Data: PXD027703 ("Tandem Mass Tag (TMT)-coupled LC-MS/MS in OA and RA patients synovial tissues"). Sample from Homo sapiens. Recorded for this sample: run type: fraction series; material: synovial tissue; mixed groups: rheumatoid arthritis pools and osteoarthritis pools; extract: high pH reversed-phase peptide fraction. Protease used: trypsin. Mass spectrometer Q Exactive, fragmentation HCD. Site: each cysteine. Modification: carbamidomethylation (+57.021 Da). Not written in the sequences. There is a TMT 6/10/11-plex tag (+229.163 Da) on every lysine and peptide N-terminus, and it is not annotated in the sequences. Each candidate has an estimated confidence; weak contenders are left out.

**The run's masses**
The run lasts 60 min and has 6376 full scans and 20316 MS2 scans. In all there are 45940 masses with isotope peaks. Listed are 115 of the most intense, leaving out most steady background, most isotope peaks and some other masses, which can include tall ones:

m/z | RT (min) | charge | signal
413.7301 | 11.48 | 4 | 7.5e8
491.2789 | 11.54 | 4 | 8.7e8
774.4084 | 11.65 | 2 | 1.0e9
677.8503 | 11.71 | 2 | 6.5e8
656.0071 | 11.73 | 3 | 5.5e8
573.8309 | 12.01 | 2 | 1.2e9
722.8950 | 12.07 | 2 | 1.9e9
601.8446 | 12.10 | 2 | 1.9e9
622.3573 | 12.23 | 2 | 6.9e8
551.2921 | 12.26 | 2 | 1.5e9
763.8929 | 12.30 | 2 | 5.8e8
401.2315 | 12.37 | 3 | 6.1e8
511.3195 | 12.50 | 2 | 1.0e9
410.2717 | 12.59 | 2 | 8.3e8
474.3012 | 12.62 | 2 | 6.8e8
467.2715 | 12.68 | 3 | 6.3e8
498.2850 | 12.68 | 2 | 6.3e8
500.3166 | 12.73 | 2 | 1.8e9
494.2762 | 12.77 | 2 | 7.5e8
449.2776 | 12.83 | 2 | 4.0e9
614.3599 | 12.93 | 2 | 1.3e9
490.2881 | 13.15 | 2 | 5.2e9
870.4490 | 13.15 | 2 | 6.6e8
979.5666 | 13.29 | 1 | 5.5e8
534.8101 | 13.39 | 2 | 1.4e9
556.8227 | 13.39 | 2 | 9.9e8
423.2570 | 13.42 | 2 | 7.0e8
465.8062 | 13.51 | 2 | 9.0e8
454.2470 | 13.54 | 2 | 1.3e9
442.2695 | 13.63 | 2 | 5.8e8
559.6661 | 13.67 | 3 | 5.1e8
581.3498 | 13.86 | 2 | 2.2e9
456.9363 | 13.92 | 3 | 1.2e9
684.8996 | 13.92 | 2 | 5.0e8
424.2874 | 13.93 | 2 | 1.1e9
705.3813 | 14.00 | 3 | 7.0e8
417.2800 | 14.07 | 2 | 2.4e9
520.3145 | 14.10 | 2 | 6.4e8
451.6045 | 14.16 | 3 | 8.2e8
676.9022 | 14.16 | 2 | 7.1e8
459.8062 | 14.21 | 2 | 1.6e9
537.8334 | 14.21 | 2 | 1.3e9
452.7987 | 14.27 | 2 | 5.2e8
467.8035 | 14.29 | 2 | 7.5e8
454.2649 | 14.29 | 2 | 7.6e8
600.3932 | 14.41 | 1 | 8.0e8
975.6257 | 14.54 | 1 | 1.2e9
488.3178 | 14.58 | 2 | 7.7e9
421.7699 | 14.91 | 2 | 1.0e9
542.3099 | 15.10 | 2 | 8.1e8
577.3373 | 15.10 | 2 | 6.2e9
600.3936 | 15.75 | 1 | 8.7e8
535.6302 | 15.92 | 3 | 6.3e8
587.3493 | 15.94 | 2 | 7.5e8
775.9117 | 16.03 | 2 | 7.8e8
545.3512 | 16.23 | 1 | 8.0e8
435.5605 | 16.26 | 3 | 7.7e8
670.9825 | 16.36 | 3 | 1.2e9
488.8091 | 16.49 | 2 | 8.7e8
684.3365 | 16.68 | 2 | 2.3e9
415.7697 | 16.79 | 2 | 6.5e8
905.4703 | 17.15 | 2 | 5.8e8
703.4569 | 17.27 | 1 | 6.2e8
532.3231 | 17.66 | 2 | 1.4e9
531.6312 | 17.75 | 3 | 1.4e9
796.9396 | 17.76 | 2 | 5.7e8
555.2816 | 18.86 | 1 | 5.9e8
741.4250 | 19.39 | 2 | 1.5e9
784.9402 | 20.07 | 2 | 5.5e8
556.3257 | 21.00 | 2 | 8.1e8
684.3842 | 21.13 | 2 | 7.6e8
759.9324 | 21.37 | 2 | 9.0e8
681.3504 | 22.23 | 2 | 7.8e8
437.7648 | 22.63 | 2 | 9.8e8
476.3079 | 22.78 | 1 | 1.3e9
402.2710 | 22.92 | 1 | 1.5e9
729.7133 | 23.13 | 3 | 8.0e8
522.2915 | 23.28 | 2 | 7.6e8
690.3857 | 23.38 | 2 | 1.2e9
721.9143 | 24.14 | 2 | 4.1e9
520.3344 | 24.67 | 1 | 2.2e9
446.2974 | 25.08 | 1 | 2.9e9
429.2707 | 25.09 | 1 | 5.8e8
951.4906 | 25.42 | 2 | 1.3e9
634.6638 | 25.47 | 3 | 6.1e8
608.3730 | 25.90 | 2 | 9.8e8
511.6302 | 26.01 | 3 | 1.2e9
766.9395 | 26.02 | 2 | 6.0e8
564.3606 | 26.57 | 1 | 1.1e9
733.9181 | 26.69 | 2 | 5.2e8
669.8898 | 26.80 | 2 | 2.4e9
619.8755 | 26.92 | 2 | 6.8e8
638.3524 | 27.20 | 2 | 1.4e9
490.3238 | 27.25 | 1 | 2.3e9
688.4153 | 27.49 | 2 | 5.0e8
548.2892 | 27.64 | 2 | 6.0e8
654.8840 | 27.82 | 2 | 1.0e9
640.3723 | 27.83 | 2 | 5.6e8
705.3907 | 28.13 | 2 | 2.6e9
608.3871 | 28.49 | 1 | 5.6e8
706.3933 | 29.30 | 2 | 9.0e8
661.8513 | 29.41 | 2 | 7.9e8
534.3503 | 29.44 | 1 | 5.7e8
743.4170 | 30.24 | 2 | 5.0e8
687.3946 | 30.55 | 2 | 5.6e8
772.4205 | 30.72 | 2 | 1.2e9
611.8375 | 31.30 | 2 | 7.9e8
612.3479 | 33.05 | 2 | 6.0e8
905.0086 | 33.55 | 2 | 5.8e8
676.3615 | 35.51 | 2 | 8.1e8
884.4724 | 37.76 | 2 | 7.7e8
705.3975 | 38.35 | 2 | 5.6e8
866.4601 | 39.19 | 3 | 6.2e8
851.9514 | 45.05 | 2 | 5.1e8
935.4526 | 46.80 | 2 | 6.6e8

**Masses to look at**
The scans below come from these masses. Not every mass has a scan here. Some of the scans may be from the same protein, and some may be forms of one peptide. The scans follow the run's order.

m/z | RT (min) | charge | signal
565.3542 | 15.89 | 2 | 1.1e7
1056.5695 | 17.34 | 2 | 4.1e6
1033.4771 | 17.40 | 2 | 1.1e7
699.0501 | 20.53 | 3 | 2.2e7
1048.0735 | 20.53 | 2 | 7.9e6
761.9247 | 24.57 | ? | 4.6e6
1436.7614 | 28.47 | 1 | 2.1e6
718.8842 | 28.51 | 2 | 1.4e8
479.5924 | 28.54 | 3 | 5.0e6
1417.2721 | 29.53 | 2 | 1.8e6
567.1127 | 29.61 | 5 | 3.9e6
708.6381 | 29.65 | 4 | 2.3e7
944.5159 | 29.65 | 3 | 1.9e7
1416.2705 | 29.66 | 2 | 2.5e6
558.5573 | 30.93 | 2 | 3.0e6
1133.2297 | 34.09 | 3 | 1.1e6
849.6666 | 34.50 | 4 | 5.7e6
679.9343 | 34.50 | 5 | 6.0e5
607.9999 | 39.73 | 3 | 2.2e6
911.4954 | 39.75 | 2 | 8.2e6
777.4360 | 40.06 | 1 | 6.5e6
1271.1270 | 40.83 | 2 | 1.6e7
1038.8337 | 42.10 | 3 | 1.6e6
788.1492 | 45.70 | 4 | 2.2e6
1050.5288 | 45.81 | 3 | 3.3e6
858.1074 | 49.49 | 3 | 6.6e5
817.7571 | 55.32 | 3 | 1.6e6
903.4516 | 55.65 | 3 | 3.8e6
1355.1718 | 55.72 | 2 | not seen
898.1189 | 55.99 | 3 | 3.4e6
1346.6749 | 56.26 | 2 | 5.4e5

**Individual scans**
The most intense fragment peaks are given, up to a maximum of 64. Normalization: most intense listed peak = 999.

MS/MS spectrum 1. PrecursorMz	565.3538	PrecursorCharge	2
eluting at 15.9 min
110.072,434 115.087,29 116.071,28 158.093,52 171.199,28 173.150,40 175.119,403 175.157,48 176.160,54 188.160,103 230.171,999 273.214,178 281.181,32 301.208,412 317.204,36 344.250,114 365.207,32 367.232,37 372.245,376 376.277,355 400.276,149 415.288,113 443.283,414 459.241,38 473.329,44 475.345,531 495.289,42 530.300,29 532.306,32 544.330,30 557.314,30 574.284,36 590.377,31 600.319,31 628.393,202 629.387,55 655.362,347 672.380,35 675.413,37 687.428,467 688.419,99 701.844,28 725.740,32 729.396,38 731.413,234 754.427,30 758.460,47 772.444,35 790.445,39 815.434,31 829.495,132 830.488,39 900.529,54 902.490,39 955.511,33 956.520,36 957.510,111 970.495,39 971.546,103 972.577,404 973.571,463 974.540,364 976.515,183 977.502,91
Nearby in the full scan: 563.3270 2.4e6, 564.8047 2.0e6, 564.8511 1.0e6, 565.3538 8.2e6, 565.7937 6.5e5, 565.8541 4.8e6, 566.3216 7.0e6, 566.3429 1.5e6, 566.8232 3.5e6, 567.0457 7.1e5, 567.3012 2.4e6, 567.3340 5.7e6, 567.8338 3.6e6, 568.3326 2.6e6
Interpretation: AAAPDVK
Chance of being right: 0.99
Source protein: Tenascin (TNC, P24821)
Identified fragments: cleaved tag = 230.171, a1 = 273.214, b1 = 301.208, a2 = 344.250, b2 = 372.245, y1 = 376.277, a3 = 415.288, b3 = 443.283, y2 = 475.345, y3 = 590.377, b5 = 655.362, y4 = 687.428, b6 = 754.427, y5 = 758.460, y6 = 829.495

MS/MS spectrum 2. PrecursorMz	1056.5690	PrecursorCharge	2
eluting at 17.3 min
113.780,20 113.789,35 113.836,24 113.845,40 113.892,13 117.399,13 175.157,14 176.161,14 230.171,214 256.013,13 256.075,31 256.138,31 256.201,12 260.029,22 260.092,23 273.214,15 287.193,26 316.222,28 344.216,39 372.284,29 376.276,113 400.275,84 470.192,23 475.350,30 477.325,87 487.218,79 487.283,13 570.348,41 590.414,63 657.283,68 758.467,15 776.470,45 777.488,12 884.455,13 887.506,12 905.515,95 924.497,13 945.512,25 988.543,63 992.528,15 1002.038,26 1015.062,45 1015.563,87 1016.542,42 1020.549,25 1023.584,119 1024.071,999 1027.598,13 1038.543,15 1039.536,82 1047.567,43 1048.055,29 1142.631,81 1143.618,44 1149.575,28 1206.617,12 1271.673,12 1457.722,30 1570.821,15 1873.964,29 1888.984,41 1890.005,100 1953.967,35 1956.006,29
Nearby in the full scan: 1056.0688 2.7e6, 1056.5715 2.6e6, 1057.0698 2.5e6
Interpretation: NM[Oxidation]NKEDEGEITK selected as M+1
Chance of being right: 0.99
Source protein: Tenascin (TNC, P24821)
Identified fragments: cleaved tag = 230.171, a1 = 316.222, b1 = 344.216, y1 = 376.276, y2 = 477.325, y3 = 590.414, y5-H2O = 758.467, y5 = 776.470, y11++ = 884.455, y6-H2O = 887.506, y6 = 905.515, b4-NH3 = 945.512, y7 = 1020.549, p-CH4SO++ = 1024.071, b5-CH4SO = 1027.598, p-NH3++ = 1047.567, y8 = 1149.575, b6 = 1206.617, b9-CH4SO = 1457.722, b10-CH4SO = 1570.821

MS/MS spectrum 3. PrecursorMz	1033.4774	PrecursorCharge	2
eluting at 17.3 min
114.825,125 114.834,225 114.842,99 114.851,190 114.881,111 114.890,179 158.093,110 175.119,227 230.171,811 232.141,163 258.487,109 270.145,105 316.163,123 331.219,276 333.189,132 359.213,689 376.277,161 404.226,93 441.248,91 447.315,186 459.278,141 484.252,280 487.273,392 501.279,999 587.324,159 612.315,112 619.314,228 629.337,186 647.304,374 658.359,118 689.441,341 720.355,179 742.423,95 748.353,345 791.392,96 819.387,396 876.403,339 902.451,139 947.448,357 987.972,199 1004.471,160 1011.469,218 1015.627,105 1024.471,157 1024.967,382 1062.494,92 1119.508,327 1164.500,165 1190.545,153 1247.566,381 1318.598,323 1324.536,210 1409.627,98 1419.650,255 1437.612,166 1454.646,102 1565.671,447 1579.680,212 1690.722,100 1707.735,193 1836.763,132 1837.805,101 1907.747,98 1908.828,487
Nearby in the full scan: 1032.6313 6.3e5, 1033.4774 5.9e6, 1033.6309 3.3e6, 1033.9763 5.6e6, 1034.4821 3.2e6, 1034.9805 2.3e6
Interpretation: EQCTAGAGCCLQPATGR
Chance of being right: 0.99
Source protein: Tenascin (TNC, P24821)
Identified fragments: y1-NH3 = 158.093, y1 = 175.119, cleaved tag = 230.171, y2 = 232.141, PAT internal = 270.145, y3-NH3 = 316.163, a1 = 331.219, y3 = 333.189, b1 = 359.213, y4 = 404.226, a2 = 459.278, y5-NH3 = 484.252, b2 = 487.273, y5 = 501.279, y6-NH3 = 612.315, a3 = 619.314, y6 = 629.337, b3 = 647.304, a4 = 720.355, y7 = 742.423, b4 = 748.353, a5 = 791.392, b5 = 819.387, b6 = 876.403, y8 = 902.451, b7 = 947.448, b8 = 1004.471, p-H2O++ = 1024.471, p-NH3++ = 1024.967, y9 = 1062.494, y10 = 1119.508, b9 = 1164.500, y11 = 1190.545, y12 = 1247.566, y13 = 1318.598, b10 = 1324.536, a11 = 1409.627, y14 = 1419.650, b11 = 1437.612, b12 = 1565.671, y15 = 1579.680, y16-NH3 = 1690.722, y16 = 1707.735

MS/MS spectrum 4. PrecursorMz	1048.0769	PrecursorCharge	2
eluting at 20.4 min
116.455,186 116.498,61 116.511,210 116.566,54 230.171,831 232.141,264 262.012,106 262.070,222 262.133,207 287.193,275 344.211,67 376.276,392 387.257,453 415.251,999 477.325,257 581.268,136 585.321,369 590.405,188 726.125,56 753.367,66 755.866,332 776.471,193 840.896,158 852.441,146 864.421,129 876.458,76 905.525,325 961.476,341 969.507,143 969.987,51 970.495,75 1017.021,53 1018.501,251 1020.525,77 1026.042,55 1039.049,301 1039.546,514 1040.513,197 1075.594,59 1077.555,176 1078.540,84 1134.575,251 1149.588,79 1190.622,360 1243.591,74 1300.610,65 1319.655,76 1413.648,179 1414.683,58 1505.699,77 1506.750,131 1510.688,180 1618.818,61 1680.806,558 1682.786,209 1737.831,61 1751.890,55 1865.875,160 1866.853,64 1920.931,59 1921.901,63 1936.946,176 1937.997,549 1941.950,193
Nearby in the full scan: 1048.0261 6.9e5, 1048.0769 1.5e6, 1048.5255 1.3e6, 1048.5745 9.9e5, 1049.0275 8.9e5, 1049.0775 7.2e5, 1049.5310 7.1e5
Interpretation: NMNKEDEGEITK
Chance of being right: 0.99
Source protein: Tenascin (TNC, P24821)
Identified fragments: cleaved tag = 230.171, b1 = 344.211, y1 = 376.276, y2 = 477.325, y3 = 590.405, b9++ = 753.367, y5 = 776.471, y11++ = 876.458, y6 = 905.525, y7 = 1020.525, p-H2O++ = 1039.049, p-NH3++ = 1039.546, b5 = 1075.594, y8 = 1149.588, b6 = 1190.622, b7 = 1319.655, b10 = 1618.818, y11 = 1751.890

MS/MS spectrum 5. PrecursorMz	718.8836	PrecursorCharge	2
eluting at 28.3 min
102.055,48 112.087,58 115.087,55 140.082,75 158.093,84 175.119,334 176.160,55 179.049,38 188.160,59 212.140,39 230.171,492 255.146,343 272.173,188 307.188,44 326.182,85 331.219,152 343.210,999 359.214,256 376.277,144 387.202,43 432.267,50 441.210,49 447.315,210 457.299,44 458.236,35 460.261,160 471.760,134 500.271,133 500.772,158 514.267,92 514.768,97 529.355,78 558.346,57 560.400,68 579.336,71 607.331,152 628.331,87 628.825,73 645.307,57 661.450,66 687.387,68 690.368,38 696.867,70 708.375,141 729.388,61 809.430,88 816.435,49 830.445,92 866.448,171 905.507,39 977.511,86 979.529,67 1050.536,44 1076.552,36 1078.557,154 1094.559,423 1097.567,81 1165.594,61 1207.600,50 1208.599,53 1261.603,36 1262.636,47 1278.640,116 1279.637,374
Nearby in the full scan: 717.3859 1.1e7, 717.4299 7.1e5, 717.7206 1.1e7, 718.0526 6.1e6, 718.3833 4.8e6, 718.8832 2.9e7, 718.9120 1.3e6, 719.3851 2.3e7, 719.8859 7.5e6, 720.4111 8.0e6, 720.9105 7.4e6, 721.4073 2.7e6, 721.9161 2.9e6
Interpretation: ETFTTGLDAPR
Chance of being right: 0.99
Source protein: Tenascin (TNC, P24821)
Identified fragments: imm. E = 102.055, imm. R-NH3 = 112.087, y1-NH3 = 158.093, y1 = 175.119, cleaved tag = 230.171, y2-NH3 = 255.146, y2 = 272.173, y3-NH3 = 326.182, a1 = 331.219, y3 = 343.210, b1 = 359.214, a2 = 432.267, y4-NH3 = 441.210, y4 = 458.236, b2 = 460.261, a3 = 579.336, b3 = 607.331, b4-H2O = 690.368, b4 = 708.375, y7 = 729.388, b5 = 809.430, y8 = 830.445, b6 = 866.448, y9 = 977.511, b7 = 979.529, b8-H2O = 1076.552, y10 = 1078.557, b8 = 1094.559, b9 = 1165.594, b10 = 1262.636

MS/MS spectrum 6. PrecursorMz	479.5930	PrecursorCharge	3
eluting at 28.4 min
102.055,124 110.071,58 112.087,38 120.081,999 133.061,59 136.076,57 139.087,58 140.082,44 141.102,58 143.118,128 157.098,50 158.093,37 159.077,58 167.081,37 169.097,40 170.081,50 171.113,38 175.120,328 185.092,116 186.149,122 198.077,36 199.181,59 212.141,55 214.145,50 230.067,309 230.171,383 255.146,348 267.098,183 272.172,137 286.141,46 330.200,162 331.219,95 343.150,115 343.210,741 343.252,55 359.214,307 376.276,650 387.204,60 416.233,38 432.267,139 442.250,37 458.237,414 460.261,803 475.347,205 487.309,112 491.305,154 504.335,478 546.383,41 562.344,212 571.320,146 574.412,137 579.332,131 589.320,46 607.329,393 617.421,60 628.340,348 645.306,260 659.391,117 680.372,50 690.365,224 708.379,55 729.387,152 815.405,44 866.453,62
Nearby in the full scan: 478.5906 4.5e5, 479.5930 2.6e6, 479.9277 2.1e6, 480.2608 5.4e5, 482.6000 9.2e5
Same neutral mass as scan 5, in a different charge state and at about the same time. Recurring here: scan 5's b3, b4, b6, y1, y2, y3, y4 and y7.
Interpretation: ETFTTGLDAPR
Chance of being right: 0.99
Source protein: Tenascin (TNC, P24821)
Identified fragments: imm. E = 102.055, imm. R-NH3 = 112.087, imm. F = 120.081, AP-CO internal = 141.102, GL-CO internal = 143.118, y1-NH3 = 158.093, TG internal = 159.077, AP internal = 169.097, GL internal = 171.113, y1 = 175.120, cleaved tag = 230.171, y2-NH3 = 255.146, y2 = 272.172, GLD internal = 286.141, a1 = 331.219, y3 = 343.210, b1 = 359.214, a2 = 432.267, b2-H2O = 442.250, y4 = 458.237, b2 = 460.261, y5 = 571.320, a3 = 579.332, b3-H2O = 589.320, b3 = 607.329, y6 = 628.340, b4-H2O = 690.365, b4 = 708.379, y7 = 729.387, b6 = 866.453

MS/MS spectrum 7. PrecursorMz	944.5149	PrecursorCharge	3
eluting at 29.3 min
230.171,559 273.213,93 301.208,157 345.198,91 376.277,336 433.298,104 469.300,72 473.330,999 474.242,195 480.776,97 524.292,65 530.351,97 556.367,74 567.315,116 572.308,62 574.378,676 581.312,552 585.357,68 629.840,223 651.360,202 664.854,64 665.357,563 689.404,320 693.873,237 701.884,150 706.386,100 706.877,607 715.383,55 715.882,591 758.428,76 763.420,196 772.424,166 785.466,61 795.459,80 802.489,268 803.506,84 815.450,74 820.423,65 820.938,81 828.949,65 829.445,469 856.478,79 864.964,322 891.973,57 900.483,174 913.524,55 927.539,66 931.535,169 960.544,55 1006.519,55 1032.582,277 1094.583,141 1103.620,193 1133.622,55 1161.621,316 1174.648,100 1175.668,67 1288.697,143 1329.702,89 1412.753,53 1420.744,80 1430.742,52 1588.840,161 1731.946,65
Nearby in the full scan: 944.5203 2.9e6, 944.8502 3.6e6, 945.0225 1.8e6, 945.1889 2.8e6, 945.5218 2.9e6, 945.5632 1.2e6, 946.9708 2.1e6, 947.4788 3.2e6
Interpretation: EDKESNPATINAATELDTPK
Chance of being right: 0.98
Source protein: Tenascin (TNC, P24821)
Identified fragments: cleaved tag = 230.171, y1 = 376.277, y2 = 473.330, b2 = 474.242, b4++ = 480.776, b5++ = 524.292, y3-H2O = 556.367, b6-H2O++ = 572.308, y3 = 574.378, b6++ = 581.312, b7++ = 629.840, b8++ = 665.357, y4 = 689.404, b9-H2O++ = 706.877, b9++ = 715.882, b10-H2O++ = 763.420, b10++ = 772.424, y5-NH3 = 785.466, y5 = 802.489, a3 = 803.506, b11-NH3++ = 820.938, b11++ = 829.445, b12++ = 864.964, b13-NH3++ = 891.973, b13++ = 900.483, y6-H2O = 913.524, y6 = 931.535, b4 = 960.544, b15-H2O++ = 1006.519, y7 = 1032.582, y8 = 1103.620, a6 = 1133.622, b6 = 1161.621, y9 = 1174.648, y10 = 1288.697, b8 = 1329.702, b9-H2O = 1412.753

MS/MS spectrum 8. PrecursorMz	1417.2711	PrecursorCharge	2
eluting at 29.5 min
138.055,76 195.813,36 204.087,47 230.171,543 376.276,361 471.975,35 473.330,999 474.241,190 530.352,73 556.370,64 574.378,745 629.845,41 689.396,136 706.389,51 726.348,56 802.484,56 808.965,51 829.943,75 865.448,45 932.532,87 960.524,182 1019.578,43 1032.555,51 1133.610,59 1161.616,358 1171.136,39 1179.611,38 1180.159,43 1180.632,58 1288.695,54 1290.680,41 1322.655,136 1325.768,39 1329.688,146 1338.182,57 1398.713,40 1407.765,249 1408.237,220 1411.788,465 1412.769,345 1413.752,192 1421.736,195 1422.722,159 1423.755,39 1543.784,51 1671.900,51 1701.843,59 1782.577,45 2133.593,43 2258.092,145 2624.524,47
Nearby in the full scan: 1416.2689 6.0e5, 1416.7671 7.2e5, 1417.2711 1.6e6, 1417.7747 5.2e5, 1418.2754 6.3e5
Interpretation: EDKESNPATINAATELDTPK selected as M+2
Chance of being right: 0.90
Other possibilities: EDKESNPATIN[Deamidated]AATELDTPK selected as M+1 (0.10)
The extra dalton could be deamidation or an isotope peak.
Source protein: Tenascin (TNC, P24821)
Identified fragments (top candidate): cleaved tag = 230.171, y1 = 376.276, y2 = 473.330, b2 = 474.241, y3-H2O = 556.370, y3 = 574.378, y4 = 689.396, y5 = 802.484, b4 = 960.524, b6 = 1161.616, y18-NH3++ = 1171.136, y10 = 1288.695, b8 = 1329.688, p-NH3++ = 1407.765, b9-H2O = 1412.769, b9-NH3 = 1413.752

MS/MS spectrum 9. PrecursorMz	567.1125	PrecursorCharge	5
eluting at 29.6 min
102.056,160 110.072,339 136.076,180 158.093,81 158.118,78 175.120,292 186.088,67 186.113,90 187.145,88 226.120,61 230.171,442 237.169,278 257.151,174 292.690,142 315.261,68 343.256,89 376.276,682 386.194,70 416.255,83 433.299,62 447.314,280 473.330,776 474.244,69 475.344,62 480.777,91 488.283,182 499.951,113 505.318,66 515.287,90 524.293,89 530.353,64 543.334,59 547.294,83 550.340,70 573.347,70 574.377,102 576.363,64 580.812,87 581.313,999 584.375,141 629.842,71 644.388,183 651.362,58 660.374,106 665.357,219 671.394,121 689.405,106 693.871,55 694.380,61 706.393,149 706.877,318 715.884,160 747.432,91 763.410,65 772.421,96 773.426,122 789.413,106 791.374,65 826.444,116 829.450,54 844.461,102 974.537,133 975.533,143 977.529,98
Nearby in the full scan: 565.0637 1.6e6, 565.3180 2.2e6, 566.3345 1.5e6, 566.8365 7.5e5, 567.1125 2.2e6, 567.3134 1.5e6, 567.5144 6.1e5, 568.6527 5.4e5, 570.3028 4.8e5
Same neutral mass as scan 7, in a different charge state and at about the same time. The peaks in common include that scan's b8++, b9++, b10++, b11++, y1, y2, y3 and y4.
Interpretation: EDKESNPATINAATELDTPK
Chance of being right: 0.99
Source protein: Tenascin (TNC, P24821)
Identified fragments: imm. E = 102.056, NA-CO internal = 158.093, NA internal = 186.088, cleaved tag = 230.171, y2++ = 237.169, y1 = 376.276, b3++ = 416.255, y2 = 473.330, b2 = 474.244, b4++ = 480.777, b5-H2O++ = 515.287, b5++ = 524.293, y3 = 574.377, b6++ = 581.313, b7++ = 629.842, b8++ = 665.357, y4-H2O = 671.394, y4 = 689.405, b9-H2O++ = 706.877, b9++ = 715.884, b10-H2O++ = 763.410, b10++ = 772.421, b11++ = 829.450
Probable co-eluting peptide: ISVDEALR, 2+, precursor 566.34. Ions: y1 = 175.120, y4 = 488.283, b4 = 644.388, b5 = 773.426, y7 = 789.413, b6 = 844.461

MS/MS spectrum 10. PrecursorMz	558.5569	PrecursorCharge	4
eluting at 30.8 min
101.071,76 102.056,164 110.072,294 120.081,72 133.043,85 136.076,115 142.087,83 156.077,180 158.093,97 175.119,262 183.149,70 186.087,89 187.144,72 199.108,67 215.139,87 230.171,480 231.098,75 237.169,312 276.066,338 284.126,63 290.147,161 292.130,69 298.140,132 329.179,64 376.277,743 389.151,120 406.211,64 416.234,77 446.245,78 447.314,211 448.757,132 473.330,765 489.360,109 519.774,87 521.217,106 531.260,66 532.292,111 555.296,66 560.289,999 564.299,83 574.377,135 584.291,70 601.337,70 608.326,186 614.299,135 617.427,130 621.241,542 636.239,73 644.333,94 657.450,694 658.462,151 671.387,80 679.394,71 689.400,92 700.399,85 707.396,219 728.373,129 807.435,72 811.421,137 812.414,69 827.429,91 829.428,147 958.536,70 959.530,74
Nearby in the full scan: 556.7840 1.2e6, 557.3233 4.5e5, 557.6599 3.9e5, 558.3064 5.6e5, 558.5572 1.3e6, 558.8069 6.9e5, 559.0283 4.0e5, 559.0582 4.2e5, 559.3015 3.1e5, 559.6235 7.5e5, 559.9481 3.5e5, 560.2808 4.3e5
Interpretation: ESNPATINAATELDTPK selected as M+1
Chance of being right: 0.99
Source protein: Tenascin (TNC, P24821)
Identified fragments: imm. E = 102.056, cleaved tag = 230.171, y2++ = 237.169, y1 = 376.277, b2 = 446.245, y2 = 473.330, a3 = 532.292, b3 = 560.289, y3 = 574.377, y4 = 689.400, b5 = 728.373, b6-H2O = 811.421, b6 = 829.428

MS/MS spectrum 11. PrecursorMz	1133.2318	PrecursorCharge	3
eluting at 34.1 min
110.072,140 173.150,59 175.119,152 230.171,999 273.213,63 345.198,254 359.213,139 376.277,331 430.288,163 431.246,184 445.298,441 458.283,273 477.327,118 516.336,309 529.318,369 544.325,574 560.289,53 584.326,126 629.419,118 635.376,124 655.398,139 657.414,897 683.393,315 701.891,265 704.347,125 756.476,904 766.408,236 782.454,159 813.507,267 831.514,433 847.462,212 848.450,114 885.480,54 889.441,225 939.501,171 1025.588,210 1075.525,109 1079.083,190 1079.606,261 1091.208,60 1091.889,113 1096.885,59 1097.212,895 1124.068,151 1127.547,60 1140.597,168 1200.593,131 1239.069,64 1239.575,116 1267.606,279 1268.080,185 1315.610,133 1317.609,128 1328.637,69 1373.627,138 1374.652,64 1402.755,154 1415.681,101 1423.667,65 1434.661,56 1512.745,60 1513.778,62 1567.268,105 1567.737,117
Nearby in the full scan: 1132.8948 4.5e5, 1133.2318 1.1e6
Interpretation: DLAPPSEPSESFQEHTVDGENQ[Deamidated]IVFTHR selected as M+1
Chance of being right: 0.30
Other possibilities: DLAPPSEPSESFQEHTVDGENQIVFTHR selected as M+2 (0.25); DLAPPSEPSESFQEHTVDGEN[Deamidated]QIVFTHR selected as M+1 (0.20); anything else (0.25)
The extra dalton could be deamidation or an isotope peak.
Source protein: Tenascin (TNC, P24821), if the peptide is right
Identified fragments (top candidate): imm. H = 110.072, y1 = 175.119, cleaved tag = 230.171, b1 = 345.198, a2 = 430.288, b2 = 458.283, b3 = 529.318, b7 = 939.501, y9-NH3 = 1127.547, b21-H2O++ = 1239.575, y25++ = 1434.661

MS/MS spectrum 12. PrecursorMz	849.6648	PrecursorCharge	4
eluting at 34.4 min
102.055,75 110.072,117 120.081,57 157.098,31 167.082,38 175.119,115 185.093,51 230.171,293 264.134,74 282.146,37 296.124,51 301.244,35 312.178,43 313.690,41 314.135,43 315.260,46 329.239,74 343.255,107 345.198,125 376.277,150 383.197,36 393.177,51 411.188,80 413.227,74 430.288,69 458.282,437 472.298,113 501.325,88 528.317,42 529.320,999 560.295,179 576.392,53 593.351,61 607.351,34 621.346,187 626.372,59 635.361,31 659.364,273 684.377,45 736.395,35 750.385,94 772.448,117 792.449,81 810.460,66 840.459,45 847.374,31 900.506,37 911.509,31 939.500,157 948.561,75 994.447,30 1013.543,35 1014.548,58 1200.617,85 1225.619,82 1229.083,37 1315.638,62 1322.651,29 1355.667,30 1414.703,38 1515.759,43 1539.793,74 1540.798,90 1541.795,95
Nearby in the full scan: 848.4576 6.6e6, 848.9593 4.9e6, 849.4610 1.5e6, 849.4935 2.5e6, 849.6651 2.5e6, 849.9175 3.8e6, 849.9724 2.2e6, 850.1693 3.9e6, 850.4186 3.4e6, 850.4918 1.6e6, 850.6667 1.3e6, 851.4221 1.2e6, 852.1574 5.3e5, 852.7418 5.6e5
Interpretation: DLAPPSEPSESFQEHTVDGENQIVFTHR
Chance of being right: 0.99
Source protein: Tenascin (TNC, P24821)
Identified fragments: imm. E = 102.055, imm. H = 110.072, imm. F = 120.081, PS-CO internal = 157.098, PS-H2O internal = 167.082, y1 = 175.119, PS internal = 185.093, cleaved tag = 230.171, PPS-H2O internal = 264.134, PPS internal = 282.146, PSE-H2O internal = 296.124, y2 = 312.178, PSE internal = 314.135, b1 = 345.198, PPSE internal = 411.188, y3 = 413.227, a2 = 430.288, b2 = 458.282, a3 = 501.325, b3 = 529.320, y4 = 560.295, b4 = 626.372, y5 = 659.364, y6 = 772.448, b6-H2O = 792.449, b6 = 810.460, y7 = 900.506, a7 = 911.509, b7 = 939.500, y8 = 1014.548, y10 = 1200.617, y21++ = 1229.083, y11 = 1315.638, y12 = 1414.703, y13 = 1515.759

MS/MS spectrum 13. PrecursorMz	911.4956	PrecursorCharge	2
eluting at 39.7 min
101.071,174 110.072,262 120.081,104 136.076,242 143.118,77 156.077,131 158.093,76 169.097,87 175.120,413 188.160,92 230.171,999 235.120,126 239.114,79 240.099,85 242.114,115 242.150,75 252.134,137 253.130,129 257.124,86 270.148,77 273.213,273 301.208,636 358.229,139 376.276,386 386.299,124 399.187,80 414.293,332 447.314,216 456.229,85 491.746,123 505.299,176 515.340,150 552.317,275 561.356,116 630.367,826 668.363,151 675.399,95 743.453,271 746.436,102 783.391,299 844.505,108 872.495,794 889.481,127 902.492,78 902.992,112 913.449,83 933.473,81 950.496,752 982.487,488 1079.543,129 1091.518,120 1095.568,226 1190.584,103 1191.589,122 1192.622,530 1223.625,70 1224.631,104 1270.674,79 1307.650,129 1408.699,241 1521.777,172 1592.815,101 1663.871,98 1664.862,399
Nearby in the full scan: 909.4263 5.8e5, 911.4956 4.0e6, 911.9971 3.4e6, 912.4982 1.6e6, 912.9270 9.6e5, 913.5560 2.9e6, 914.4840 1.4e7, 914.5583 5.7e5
Interpretation: ALTDLEPATEYTLR
Chance of being right: 0.99
Source protein: Tenascin (TNC, P24821)
Identified fragments: imm. Y = 136.076, y1-NH3 = 158.093, PA internal = 169.097, y1 = 175.120, cleaved tag = 230.171, PAT-H2O internal = 252.134, PAT internal = 270.148, a1 = 273.213, b1 = 301.208, a2 = 386.299, EPAT internal = 399.187, b2 = 414.293, b3 = 515.340, y4 = 552.317, b4 = 630.367, b5 = 743.453, a6 = 844.505, b6 = 872.495, p-H2O++ = 902.492, p-H2O++ isotope = 902.992, y8-NH3 = 933.473, y8 = 950.496, y9 = 1079.543, y10 = 1192.622, b10 = 1270.674, y11 = 1307.650, y12 = 1408.699, y13 = 1521.777

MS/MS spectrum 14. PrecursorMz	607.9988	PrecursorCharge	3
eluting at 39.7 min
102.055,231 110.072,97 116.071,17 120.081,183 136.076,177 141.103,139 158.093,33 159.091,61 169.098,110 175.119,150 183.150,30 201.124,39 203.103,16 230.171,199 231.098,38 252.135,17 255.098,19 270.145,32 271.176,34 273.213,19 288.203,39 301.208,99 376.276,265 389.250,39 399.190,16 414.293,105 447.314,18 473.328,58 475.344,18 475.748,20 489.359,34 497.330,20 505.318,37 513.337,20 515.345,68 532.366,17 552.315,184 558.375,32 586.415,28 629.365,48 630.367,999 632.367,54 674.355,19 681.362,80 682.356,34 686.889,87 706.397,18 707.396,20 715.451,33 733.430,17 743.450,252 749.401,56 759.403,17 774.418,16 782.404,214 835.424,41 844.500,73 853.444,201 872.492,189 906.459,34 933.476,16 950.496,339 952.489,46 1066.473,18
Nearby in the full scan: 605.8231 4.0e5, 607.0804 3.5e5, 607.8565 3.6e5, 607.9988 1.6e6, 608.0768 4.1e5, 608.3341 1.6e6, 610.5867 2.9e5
Same neutral mass as scan 13, in a different charge state and at about the same time. Recurring here: scan 13's b2, b3, b4, b5, b6, y1, y4 and y8.
Interpretation: ALTDLEPATEYTLR
Chance of being right: 0.99
Source protein: Tenascin (TNC, P24821)
Identified fragments: imm. E = 102.055, imm. Y = 136.076, PA-CO internal = 141.103, y1-NH3 = 158.093, PA internal = 169.098, y1 = 175.119, TE-CO internal = 203.103, cleaved tag = 230.171, TE internal = 231.098, PAT-H2O internal = 252.135, PAT internal = 270.145, y2-NH3 = 271.176, a1 = 273.213, y2 = 288.203, b1 = 301.208, y3 = 389.250, EPAT internal = 399.190, b2 = 414.293, y8++ = 475.748, b3-H2O = 497.330, b3 = 515.345, y4 = 552.315, b4 = 630.367, y5 = 681.362, a5 = 715.451, b5 = 743.450, y6 = 782.404, y7-H2O = 835.424, a6 = 844.500, y7 = 853.444, b6 = 872.492, y8-NH3 = 933.476, y8 = 950.496

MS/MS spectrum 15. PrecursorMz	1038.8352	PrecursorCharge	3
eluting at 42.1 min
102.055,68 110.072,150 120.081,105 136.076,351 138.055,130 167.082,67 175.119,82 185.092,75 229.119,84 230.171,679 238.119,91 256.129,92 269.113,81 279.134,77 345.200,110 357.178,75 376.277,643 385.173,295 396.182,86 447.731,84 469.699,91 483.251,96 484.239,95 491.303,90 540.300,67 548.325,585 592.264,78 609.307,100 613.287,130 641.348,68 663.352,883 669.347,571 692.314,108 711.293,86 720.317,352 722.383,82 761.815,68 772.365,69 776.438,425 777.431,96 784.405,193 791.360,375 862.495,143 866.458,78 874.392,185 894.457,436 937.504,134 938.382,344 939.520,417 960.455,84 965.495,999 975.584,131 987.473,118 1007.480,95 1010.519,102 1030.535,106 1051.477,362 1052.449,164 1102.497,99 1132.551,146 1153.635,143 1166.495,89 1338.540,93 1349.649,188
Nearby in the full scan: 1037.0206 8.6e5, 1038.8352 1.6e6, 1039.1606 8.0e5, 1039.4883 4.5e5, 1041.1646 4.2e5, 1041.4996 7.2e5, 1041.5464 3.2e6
Interpretation: DCSQAM[Oxidation]LNGDTTSGLYTIYLN[Deamidated]GDK selected as M+2
Chance of being right: 0.85
Other possibilities: anything else (0.15)
Source protein: Tenascin (TNC, P24821)
Identified fragments: imm. Y = 136.076, LN[Deamidated] internal = 229.119, cleaved tag = 230.171, b1 = 345.200, y1 = 376.277, y2 = 491.303, y3 = 548.325, b3 = 592.264, y4 = 663.352, b4 = 720.317, y5 = 776.438, b5 = 791.360, b6-CH4SO = 874.392, b6 = 938.382, y16-H2O++ = 965.495, b7-CH4SO = 987.473, b7 = 1051.477, y8 = 1153.635

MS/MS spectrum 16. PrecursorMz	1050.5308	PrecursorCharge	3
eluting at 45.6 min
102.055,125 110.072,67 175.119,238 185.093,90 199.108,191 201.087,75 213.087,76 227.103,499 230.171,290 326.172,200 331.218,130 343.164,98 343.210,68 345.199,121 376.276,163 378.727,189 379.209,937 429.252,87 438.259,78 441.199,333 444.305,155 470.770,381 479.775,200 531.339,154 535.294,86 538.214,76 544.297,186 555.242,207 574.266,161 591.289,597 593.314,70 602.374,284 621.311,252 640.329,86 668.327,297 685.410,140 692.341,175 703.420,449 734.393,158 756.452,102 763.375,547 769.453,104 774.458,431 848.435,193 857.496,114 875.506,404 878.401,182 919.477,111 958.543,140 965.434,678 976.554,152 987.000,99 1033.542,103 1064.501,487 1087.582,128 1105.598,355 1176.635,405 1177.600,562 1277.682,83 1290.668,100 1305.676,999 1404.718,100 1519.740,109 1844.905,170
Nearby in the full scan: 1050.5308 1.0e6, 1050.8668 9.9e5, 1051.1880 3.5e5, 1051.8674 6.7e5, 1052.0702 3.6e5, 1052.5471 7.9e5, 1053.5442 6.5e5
Interpretation: TISATATTEAEPEVDNLLVSDATPDGFR
Chance of being right: 0.99
Source protein: a variant or close relative of Tenascin (TNC, P24821)
Identified fragments: imm. E = 102.055, y1 = 175.119, PD-CO internal = 185.093, TP internal = 199.108, EA internal = 201.087, PD internal = 213.087, EP internal = 227.103, cleaved tag = 230.171, PEV internal = 326.172, b1 = 331.218, DNL internal = 343.164, y3 = 379.209, PEVD internal = 441.199, b2 = 444.305, b3 = 531.339, PEVDN internal = 555.242, y5-NH3 = 574.266, y5 = 591.289, b4 = 602.374, PEVDNL internal = 668.327, b5-H2O = 685.410, y6 = 692.341, b5 = 703.420, b6-H2O = 756.452, y7 = 763.375, b6 = 774.458, b7-H2O = 857.496, b7 = 875.506, y8 = 878.401, b8-H2O = 958.543, y9 = 965.434, b8 = 976.554, y10 = 1064.501, b9-H2O = 1087.582, b9 = 1105.598, b10 = 1176.635, a11 = 1277.682, y12 = 1290.668, b11 = 1305.676, y13 = 1404.718, y14 = 1519.740, y17 = 1844.905

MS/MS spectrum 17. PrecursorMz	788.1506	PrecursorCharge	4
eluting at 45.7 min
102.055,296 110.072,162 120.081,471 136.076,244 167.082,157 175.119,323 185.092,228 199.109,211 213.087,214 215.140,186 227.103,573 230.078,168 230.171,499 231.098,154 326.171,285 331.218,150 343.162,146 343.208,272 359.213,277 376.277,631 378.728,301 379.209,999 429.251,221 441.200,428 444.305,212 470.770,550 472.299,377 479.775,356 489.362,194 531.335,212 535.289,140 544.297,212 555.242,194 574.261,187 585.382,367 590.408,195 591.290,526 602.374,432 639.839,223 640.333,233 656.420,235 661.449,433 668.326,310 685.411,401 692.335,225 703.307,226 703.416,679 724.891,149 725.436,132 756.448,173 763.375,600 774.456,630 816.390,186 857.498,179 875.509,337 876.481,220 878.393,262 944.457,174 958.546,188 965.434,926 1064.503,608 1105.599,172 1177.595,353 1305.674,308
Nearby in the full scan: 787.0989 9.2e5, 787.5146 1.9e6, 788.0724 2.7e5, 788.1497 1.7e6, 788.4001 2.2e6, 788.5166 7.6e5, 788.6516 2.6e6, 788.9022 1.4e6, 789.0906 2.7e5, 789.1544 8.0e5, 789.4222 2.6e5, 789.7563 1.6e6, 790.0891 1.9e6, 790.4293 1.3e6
The same neutral mass as scan 16, in a different charge state and at about the same time. Recurring here: that scan's y1, y3, y5, y6, y7, y8, y9 and y10.
Interpretation: TISATATTEAEPEVDNLLVSDATPDGFR
Chance of being right: 0.99
Source protein: a variant or close relative of Tenascin (TNC, P24821)
Identified fragments: imm. E = 102.055, imm. F = 120.081, y1 = 175.119, PD-CO internal = 185.092, TP internal = 199.109, PD internal = 213.087, EP internal = 227.103, DN internal = 230.078, cleaved tag = 230.171, TE internal = 231.098, PEV internal = 326.171, b1 = 331.218, DNL internal = 343.162, y3 = 379.209, PEVD internal = 441.200, b2 = 444.305, b3 = 531.335, PEVDN internal = 555.242, y5-NH3 = 574.261, y5 = 591.290, b4 = 602.374, PEVDNL internal = 668.326, b5-H2O = 685.411, y6 = 692.335, b5 = 703.416, b6-H2O = 756.448, y7 = 763.375, b6 = 774.456, b7-H2O = 857.498, b7 = 875.509, y8 = 878.393, b8-H2O = 958.546, y9 = 965.434, y10 = 1064.503, b9 = 1105.599, y11 = 1177.595, b11 = 1305.674

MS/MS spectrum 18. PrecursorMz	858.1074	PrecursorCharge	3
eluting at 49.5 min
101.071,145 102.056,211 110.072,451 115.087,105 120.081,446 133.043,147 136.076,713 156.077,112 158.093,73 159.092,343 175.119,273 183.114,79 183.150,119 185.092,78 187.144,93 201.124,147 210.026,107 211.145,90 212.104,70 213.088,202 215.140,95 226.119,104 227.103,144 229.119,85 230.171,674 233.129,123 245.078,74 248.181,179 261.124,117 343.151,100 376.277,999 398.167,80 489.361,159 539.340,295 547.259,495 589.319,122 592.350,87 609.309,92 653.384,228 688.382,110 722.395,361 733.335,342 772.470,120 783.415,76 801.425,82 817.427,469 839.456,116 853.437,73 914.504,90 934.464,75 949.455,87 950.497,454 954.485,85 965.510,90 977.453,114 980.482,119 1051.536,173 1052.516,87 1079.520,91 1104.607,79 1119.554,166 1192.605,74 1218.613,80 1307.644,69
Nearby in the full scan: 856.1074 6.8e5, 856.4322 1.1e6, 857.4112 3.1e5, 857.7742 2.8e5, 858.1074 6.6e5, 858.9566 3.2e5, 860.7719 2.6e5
Relative to scan 13, this peptide measures about 750.32 Da heavier. Recurring here: scan 13's y1, y8, y9, y10 and y11. Shifted by that mass: scan 13's b1 to 1051.536 (b8 here).
Interpretation: SGNTVEYALTDLEPATEYTLR
Chance of being right: 0.99
Source protein: Tenascin (TNC, P24821)
Identified fragments: imm. E = 102.056, imm. Y = 136.076, y1-NH3 = 158.093, y1 = 175.119, cleaved tag = 230.171, b4 = 589.319, b5 = 688.382, b6 = 817.427, y7 = 853.437, y16-NH3++ = 934.464, y8 = 950.497, b7 = 980.482, b8 = 1051.536, y9 = 1079.520, y20-H2O++ = 1119.554, y10 = 1192.605, y11 = 1307.644

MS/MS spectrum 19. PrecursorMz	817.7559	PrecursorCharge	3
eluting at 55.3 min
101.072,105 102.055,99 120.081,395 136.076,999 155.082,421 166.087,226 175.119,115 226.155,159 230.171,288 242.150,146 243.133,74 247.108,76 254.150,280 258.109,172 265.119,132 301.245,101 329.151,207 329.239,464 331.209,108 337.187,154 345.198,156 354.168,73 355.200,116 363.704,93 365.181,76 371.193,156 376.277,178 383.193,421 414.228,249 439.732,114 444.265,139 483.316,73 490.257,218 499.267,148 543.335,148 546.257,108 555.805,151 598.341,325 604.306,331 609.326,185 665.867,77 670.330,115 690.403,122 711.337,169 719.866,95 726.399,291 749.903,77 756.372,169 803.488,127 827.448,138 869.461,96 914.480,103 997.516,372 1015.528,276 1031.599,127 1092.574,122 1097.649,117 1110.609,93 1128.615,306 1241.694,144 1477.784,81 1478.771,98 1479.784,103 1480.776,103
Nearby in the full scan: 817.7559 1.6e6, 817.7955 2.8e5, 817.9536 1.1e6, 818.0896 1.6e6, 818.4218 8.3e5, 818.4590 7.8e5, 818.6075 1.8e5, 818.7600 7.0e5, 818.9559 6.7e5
Interpretation: VPGDQTSTIIQELEPGVEYF
Chance of being right: 0.99
Source protein: Tenascin (TNC, P24821)
Identified fragments: imm. Q = 101.072, imm. E = 102.055, imm. F = 120.081, imm. Y = 136.076, PG internal = 155.082, y1 = 166.087, cleaved tag = 230.171, IQ internal = 242.150, EL internal = 243.133, PGV internal = 254.150, QE internal = 258.109, a1 = 301.245, y2 = 329.151, b1 = 329.239, IQE internal = 371.193, EPGV internal = 383.193, b3 = 483.316, PGVEY internal = 546.257, b4 = 598.341, y6 = 711.337, b5 = 726.399, b6 = 827.448, b7 = 914.480, b8-H2O = 997.516, b8 = 1015.528, b9-H2O = 1110.609, b9 = 1128.615, b10 = 1241.694, b12-H2O = 1480.776

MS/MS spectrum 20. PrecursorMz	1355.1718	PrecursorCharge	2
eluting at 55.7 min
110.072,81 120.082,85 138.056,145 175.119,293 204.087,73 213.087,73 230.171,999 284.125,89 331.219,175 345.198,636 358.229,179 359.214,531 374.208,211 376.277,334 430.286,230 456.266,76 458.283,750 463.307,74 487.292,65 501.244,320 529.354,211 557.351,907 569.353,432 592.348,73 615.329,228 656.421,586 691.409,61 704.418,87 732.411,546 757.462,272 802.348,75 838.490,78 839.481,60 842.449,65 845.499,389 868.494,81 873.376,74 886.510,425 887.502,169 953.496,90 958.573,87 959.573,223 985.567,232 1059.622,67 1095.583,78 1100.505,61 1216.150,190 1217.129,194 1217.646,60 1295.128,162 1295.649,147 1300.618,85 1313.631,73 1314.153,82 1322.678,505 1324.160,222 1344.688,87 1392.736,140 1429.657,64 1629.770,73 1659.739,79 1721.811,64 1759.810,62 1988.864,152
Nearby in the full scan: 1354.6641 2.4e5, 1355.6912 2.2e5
Interpretation: DLVVTEVTEETVNLAWDNEM[Oxidation]R selected as M+1
Chance of being right: 0.80
Other possibilities: DLVVTEVTEETVNLAW[Oxidation]DNEMR selected as M+1 (0.05); anything else (0.15)
The site of the modification is ambiguous.
Source protein: Tenascin (TNC, P24821)
Identified fragments (top candidate): y1 = 175.119, cleaved tag = 230.171, b1 = 345.198, a2 = 430.286, b2 = 458.283, y4-CH4SO = 501.244, a3 = 529.354, b3 = 557.351, b4 = 656.421, b5 = 757.462, y6-CH4SO = 802.348, b6-H2O = 868.494, b6 = 886.510, b7 = 985.567, p-CH4SO++ = 1322.678

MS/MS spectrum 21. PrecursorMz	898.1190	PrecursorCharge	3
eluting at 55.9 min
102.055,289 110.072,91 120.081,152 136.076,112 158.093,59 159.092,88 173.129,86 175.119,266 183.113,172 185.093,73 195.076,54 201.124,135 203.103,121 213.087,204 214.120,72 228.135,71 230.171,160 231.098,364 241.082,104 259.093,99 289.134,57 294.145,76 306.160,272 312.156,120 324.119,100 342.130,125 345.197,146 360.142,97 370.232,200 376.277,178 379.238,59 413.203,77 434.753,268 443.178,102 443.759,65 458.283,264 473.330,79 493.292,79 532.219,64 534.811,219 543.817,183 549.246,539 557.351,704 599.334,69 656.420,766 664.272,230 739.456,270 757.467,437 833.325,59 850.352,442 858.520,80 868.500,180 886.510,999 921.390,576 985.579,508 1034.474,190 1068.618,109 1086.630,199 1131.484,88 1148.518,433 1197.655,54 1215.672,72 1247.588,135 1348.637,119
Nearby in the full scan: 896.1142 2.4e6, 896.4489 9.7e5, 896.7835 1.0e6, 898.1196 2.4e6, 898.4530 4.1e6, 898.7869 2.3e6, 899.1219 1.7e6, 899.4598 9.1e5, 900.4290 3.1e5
Interpretation: DLVVTEVTEETVNLAWDNEMR
Chance of being right: 0.99
Source protein: Tenascin (TNC, P24821)
Identified fragments: imm. E = 102.055, y1-NH3 = 158.093, imm. W = 159.092, VT-CO internal = 173.129, y1 = 175.119, VT-H2O internal = 183.113, VT internal = 201.124, TE-CO internal = 203.103, TE-H2O internal = 213.087, VN internal = 214.120, NL internal = 228.135, cleaved tag = 230.171, TE internal = 231.098, EE-H2O internal = 241.082, EE internal = 259.093, y2-NH3 = 289.134, y2 = 306.160, TEE-H2O internal = 342.130, b1 = 345.197, TEE internal = 360.142, b2 = 458.283, y4-NH3 = 532.219, y4 = 549.246, b3 = 557.351, b4 = 656.420, y5 = 664.272, b5-H2O = 739.456, b5 = 757.467, y6-NH3 = 833.325, y6 = 850.352, a6 = 858.520, b6-H2O = 868.500, b6 = 886.510, y7 = 921.390, b7 = 985.579, y8 = 1034.474, b8-H2O = 1068.618, b8 = 1086.630, y9-NH3 = 1131.484, y9 = 1148.518, b9-H2O = 1197.655, b9 = 1215.672, y10 = 1247.588, y11 = 1348.637

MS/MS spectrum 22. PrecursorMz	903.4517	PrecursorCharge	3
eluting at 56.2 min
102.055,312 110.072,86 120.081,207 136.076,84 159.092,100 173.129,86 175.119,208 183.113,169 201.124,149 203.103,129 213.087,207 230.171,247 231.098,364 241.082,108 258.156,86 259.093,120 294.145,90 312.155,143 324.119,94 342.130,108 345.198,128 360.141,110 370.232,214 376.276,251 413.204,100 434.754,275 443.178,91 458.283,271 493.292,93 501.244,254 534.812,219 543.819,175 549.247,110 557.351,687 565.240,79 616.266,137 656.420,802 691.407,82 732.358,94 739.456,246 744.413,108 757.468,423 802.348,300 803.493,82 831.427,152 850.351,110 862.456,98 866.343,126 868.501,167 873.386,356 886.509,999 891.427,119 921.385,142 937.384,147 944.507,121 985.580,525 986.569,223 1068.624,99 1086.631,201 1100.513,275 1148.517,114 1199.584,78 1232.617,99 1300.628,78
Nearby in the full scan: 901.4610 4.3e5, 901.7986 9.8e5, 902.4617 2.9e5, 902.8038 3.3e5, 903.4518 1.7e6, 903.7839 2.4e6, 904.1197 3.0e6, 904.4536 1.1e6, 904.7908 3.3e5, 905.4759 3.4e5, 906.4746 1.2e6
Against scan 21, the neutral mass is about 16.00 Da heavier. Shared peaks include scan 21's b2, b3, b4, b5, b6, b7, b8 and y1. Shifted by that mass: scan 21's y4 to 565.240, y6 to 866.343, y7 to 937.384.
Interpretation: DLVVTEVTEETVNLAWDNEM[Oxidation]R
Chance of being right: 0.98
Source protein: Tenascin (TNC, P24821)
Identified fragments: imm. E = 102.055, imm. W = 159.092, VT-CO internal = 173.129, y1 = 175.119, VT-H2O internal = 183.113, VT internal = 201.124, TE-CO internal = 203.103, TE-H2O internal = 213.087, cleaved tag = 230.171, TE internal = 231.098, EE-H2O internal = 241.082, y2-CH4SO = 258.156, EE internal = 259.093, TEE-H2O internal = 342.130, b1 = 345.198, TEE internal = 360.141, b2 = 458.283, y4-CH4SO = 501.244, b3 = 557.351, y4 = 565.240, y5-CH4SO = 616.266, b4 = 656.420, b5-H2O = 739.456, b5 = 757.468, y6-CH4SO = 802.348, y6 = 866.343, b6-H2O = 868.501, y7-CH4SO = 873.386, b6 = 886.509, y7 = 937.384, b7 = 985.580, b8-H2O = 1068.624, b8 = 1086.631, y9-CH4SO = 1100.513, y10-CH4SO = 1199.584, y11-CH4SO = 1300.628

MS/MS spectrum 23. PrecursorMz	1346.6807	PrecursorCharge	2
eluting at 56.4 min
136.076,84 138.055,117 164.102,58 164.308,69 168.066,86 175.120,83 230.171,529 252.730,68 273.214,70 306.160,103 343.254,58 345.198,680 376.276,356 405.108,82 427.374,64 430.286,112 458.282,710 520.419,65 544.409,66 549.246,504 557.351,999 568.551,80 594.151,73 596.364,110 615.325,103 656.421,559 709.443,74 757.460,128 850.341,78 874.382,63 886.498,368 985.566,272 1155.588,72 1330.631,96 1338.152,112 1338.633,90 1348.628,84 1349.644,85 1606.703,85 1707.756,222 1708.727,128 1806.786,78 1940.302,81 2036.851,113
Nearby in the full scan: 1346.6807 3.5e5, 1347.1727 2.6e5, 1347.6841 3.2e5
The same neutral mass as scan 21, at another charge and at about the same time. Shared peaks include scan 21's b5, b6, b7, y1, y2, y4, y6 and y11.
Interpretation: DLVVTEVTEETVNLAWDNEMR
Chance of being right: 0.99
Source protein: Tenascin (TNC, P24821)
Identified fragments: y1 = 175.120, cleaved tag = 230.171, y2 = 306.160, b1 = 345.198, a2 = 430.286, b2 = 458.282, y4 = 549.246, b3 = 557.351, b4 = 656.421, b5 = 757.460, y6 = 850.341, b6 = 886.498, b7 = 985.566, y11-H2O = 1330.631, p-NH3++ = 1338.152, y11 = 1348.628, y13 = 1606.703, y14 = 1707.756

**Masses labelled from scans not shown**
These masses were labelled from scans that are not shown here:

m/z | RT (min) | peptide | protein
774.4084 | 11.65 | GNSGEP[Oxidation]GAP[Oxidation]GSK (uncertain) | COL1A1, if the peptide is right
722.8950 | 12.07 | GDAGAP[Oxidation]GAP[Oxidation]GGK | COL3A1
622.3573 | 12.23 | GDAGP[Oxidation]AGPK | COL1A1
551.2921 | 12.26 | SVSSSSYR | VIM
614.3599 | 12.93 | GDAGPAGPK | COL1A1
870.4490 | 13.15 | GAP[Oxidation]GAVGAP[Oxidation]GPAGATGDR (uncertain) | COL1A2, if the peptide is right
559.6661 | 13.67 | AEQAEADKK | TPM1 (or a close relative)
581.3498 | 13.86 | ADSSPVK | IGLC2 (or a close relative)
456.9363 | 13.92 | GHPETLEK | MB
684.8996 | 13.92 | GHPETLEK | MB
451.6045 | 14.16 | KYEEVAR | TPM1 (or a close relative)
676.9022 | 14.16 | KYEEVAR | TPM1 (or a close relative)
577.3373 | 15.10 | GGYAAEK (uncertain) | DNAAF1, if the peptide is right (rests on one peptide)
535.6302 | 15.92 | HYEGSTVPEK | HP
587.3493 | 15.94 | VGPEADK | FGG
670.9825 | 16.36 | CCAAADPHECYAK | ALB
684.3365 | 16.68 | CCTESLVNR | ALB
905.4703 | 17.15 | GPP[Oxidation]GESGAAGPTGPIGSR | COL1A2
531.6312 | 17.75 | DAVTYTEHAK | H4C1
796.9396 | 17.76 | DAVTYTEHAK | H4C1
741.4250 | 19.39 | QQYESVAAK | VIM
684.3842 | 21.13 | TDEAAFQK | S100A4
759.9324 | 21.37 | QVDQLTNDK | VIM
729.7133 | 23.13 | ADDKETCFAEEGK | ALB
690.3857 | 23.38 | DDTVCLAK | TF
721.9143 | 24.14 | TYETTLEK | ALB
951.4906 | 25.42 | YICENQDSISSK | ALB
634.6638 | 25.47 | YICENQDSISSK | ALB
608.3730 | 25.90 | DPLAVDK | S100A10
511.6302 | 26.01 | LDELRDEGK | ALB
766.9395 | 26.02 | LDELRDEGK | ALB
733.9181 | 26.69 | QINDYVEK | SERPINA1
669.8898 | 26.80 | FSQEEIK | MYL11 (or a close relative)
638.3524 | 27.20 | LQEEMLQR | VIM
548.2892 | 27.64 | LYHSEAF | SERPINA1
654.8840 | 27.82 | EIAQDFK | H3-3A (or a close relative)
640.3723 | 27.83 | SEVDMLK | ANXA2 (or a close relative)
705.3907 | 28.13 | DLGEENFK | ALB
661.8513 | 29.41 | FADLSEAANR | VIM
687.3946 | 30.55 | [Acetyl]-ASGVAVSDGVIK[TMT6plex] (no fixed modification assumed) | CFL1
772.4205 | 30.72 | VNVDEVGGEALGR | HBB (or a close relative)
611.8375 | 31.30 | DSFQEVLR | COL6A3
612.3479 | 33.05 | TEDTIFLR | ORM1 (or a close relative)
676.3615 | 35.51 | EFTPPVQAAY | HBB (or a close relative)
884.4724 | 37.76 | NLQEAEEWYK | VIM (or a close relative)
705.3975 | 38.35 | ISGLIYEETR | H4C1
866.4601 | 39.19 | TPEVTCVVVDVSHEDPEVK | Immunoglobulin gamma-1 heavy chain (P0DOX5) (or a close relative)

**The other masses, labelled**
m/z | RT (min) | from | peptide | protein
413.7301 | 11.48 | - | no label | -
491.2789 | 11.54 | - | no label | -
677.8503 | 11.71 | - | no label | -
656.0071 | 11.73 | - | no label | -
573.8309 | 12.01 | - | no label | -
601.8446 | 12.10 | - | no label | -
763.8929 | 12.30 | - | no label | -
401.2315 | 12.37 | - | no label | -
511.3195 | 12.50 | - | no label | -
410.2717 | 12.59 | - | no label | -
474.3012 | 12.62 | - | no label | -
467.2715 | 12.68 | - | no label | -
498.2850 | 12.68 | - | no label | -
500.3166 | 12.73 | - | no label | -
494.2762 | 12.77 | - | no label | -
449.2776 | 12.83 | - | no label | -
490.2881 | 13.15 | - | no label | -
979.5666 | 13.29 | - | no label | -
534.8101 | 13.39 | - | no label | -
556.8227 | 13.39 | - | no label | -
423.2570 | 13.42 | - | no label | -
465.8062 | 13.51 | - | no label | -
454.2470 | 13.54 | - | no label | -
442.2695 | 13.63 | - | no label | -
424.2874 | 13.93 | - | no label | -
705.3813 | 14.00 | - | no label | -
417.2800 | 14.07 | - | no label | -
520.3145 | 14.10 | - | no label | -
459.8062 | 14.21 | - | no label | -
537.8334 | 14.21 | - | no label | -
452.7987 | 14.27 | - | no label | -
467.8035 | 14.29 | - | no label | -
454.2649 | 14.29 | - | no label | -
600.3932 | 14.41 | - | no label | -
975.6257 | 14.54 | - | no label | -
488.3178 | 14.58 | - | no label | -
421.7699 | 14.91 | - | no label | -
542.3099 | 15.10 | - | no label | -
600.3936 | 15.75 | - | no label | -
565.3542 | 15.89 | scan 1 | AAAPDVK | TNC
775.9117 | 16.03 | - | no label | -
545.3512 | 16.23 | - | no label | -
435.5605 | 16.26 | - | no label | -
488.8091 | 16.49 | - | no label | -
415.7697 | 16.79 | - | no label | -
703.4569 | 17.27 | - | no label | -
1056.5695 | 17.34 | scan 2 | NM[Oxidation]NKEDEGEITK selected as M+1 | TNC
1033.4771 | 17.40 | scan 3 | EQCTAGAGCCLQPATGR | TNC
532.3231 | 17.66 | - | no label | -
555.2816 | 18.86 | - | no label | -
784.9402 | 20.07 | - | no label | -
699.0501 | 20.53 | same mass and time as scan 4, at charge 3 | NMNKEDEGEITK | TNC
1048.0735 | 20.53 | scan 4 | NMNKEDEGEITK | TNC
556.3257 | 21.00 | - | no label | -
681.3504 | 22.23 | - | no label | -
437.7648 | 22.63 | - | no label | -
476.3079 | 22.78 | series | probably a PEG-type polymer or detergent, in a series with steps of C2H4O | -
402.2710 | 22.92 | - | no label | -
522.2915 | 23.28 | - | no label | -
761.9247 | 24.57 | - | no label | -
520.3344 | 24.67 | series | probably a PEG-type polymer or detergent, in a series with steps of C2H4O | -
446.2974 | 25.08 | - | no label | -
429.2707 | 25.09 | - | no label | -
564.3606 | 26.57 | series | probably a PEG-type polymer or detergent, in a series with steps of C2H4O | -
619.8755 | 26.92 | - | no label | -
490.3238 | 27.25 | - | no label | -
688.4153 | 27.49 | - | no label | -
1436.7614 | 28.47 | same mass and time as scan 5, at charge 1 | ETFTTGLDAPR | TNC
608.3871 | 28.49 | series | probably a PEG-type polymer or detergent, in a series with steps of C2H4O | -
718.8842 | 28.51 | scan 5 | ETFTTGLDAPR | TNC
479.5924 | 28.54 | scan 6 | ETFTTGLDAPR | TNC
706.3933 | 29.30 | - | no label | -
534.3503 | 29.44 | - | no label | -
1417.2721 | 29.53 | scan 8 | EDKESNPATINAATELDTPK selected as M+2 | TNC
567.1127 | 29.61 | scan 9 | EDKESNPATINAATELDTPK | TNC
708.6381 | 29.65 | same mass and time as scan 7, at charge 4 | EDKESNPATINAATELDTPK | TNC
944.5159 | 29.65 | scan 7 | EDKESNPATINAATELDTPK | TNC
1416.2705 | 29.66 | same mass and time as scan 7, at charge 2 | EDKESNPATINAATELDTPK | TNC
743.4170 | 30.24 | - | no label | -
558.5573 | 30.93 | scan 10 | ESNPATINAATELDTPK selected as M+1 | TNC
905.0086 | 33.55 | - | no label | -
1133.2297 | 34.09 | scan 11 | DLAPPSEPSESFQEHTVDGENQ[Deamidated]IVFTHR selected as M+1 (only a guess) | TNC, if the peptide is right
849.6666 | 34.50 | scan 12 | DLAPPSEPSESFQEHTVDGENQIVFTHR | TNC
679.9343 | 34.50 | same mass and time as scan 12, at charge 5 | DLAPPSEPSESFQEHTVDGENQIVFTHR | TNC
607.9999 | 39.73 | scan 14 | ALTDLEPATEYTLR | TNC
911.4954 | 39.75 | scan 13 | ALTDLEPATEYTLR | TNC
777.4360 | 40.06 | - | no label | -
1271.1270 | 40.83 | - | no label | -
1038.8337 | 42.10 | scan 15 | DCSQAM[Oxidation]LNGDTTSGLYTIYLN[Deamidated]GDK selected as M+2 | TNC
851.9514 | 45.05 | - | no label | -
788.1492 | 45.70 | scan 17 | TISATATTEAEPEVDNLLVSDATPDGFR | a variant or close relative of TNC
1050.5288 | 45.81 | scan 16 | TISATATTEAEPEVDNLLVSDATPDGFR | a variant or close relative of TNC
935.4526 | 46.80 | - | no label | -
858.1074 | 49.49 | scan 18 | SGNTVEYALTDLEPATEYTLR | TNC
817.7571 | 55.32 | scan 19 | VPGDQTSTIIQELEPGVEYF | TNC
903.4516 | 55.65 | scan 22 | DLVVTEVTEETVNLAWDNEM[Oxidation]R | TNC
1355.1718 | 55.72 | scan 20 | DLVVTEVTEETVNLAWDNEM[Oxidation]R selected as M+1 (site uncertain) | TNC
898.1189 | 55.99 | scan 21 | DLVVTEVTEETVNLAWDNEMR | TNC
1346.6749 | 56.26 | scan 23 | DLVVTEVTEETVNLAWDNEMR | TNC

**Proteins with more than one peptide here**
- Scans 1, 2, 3, 4, 5, 6, 7, 8, 9, 10, 12, 13, 14, 15, 16, 17, 18, 19, 20, 21, 22 and 23: 13 peptides of Tenascin (TNC, P24821) or of its close relatives. Scan 11 may belong here too.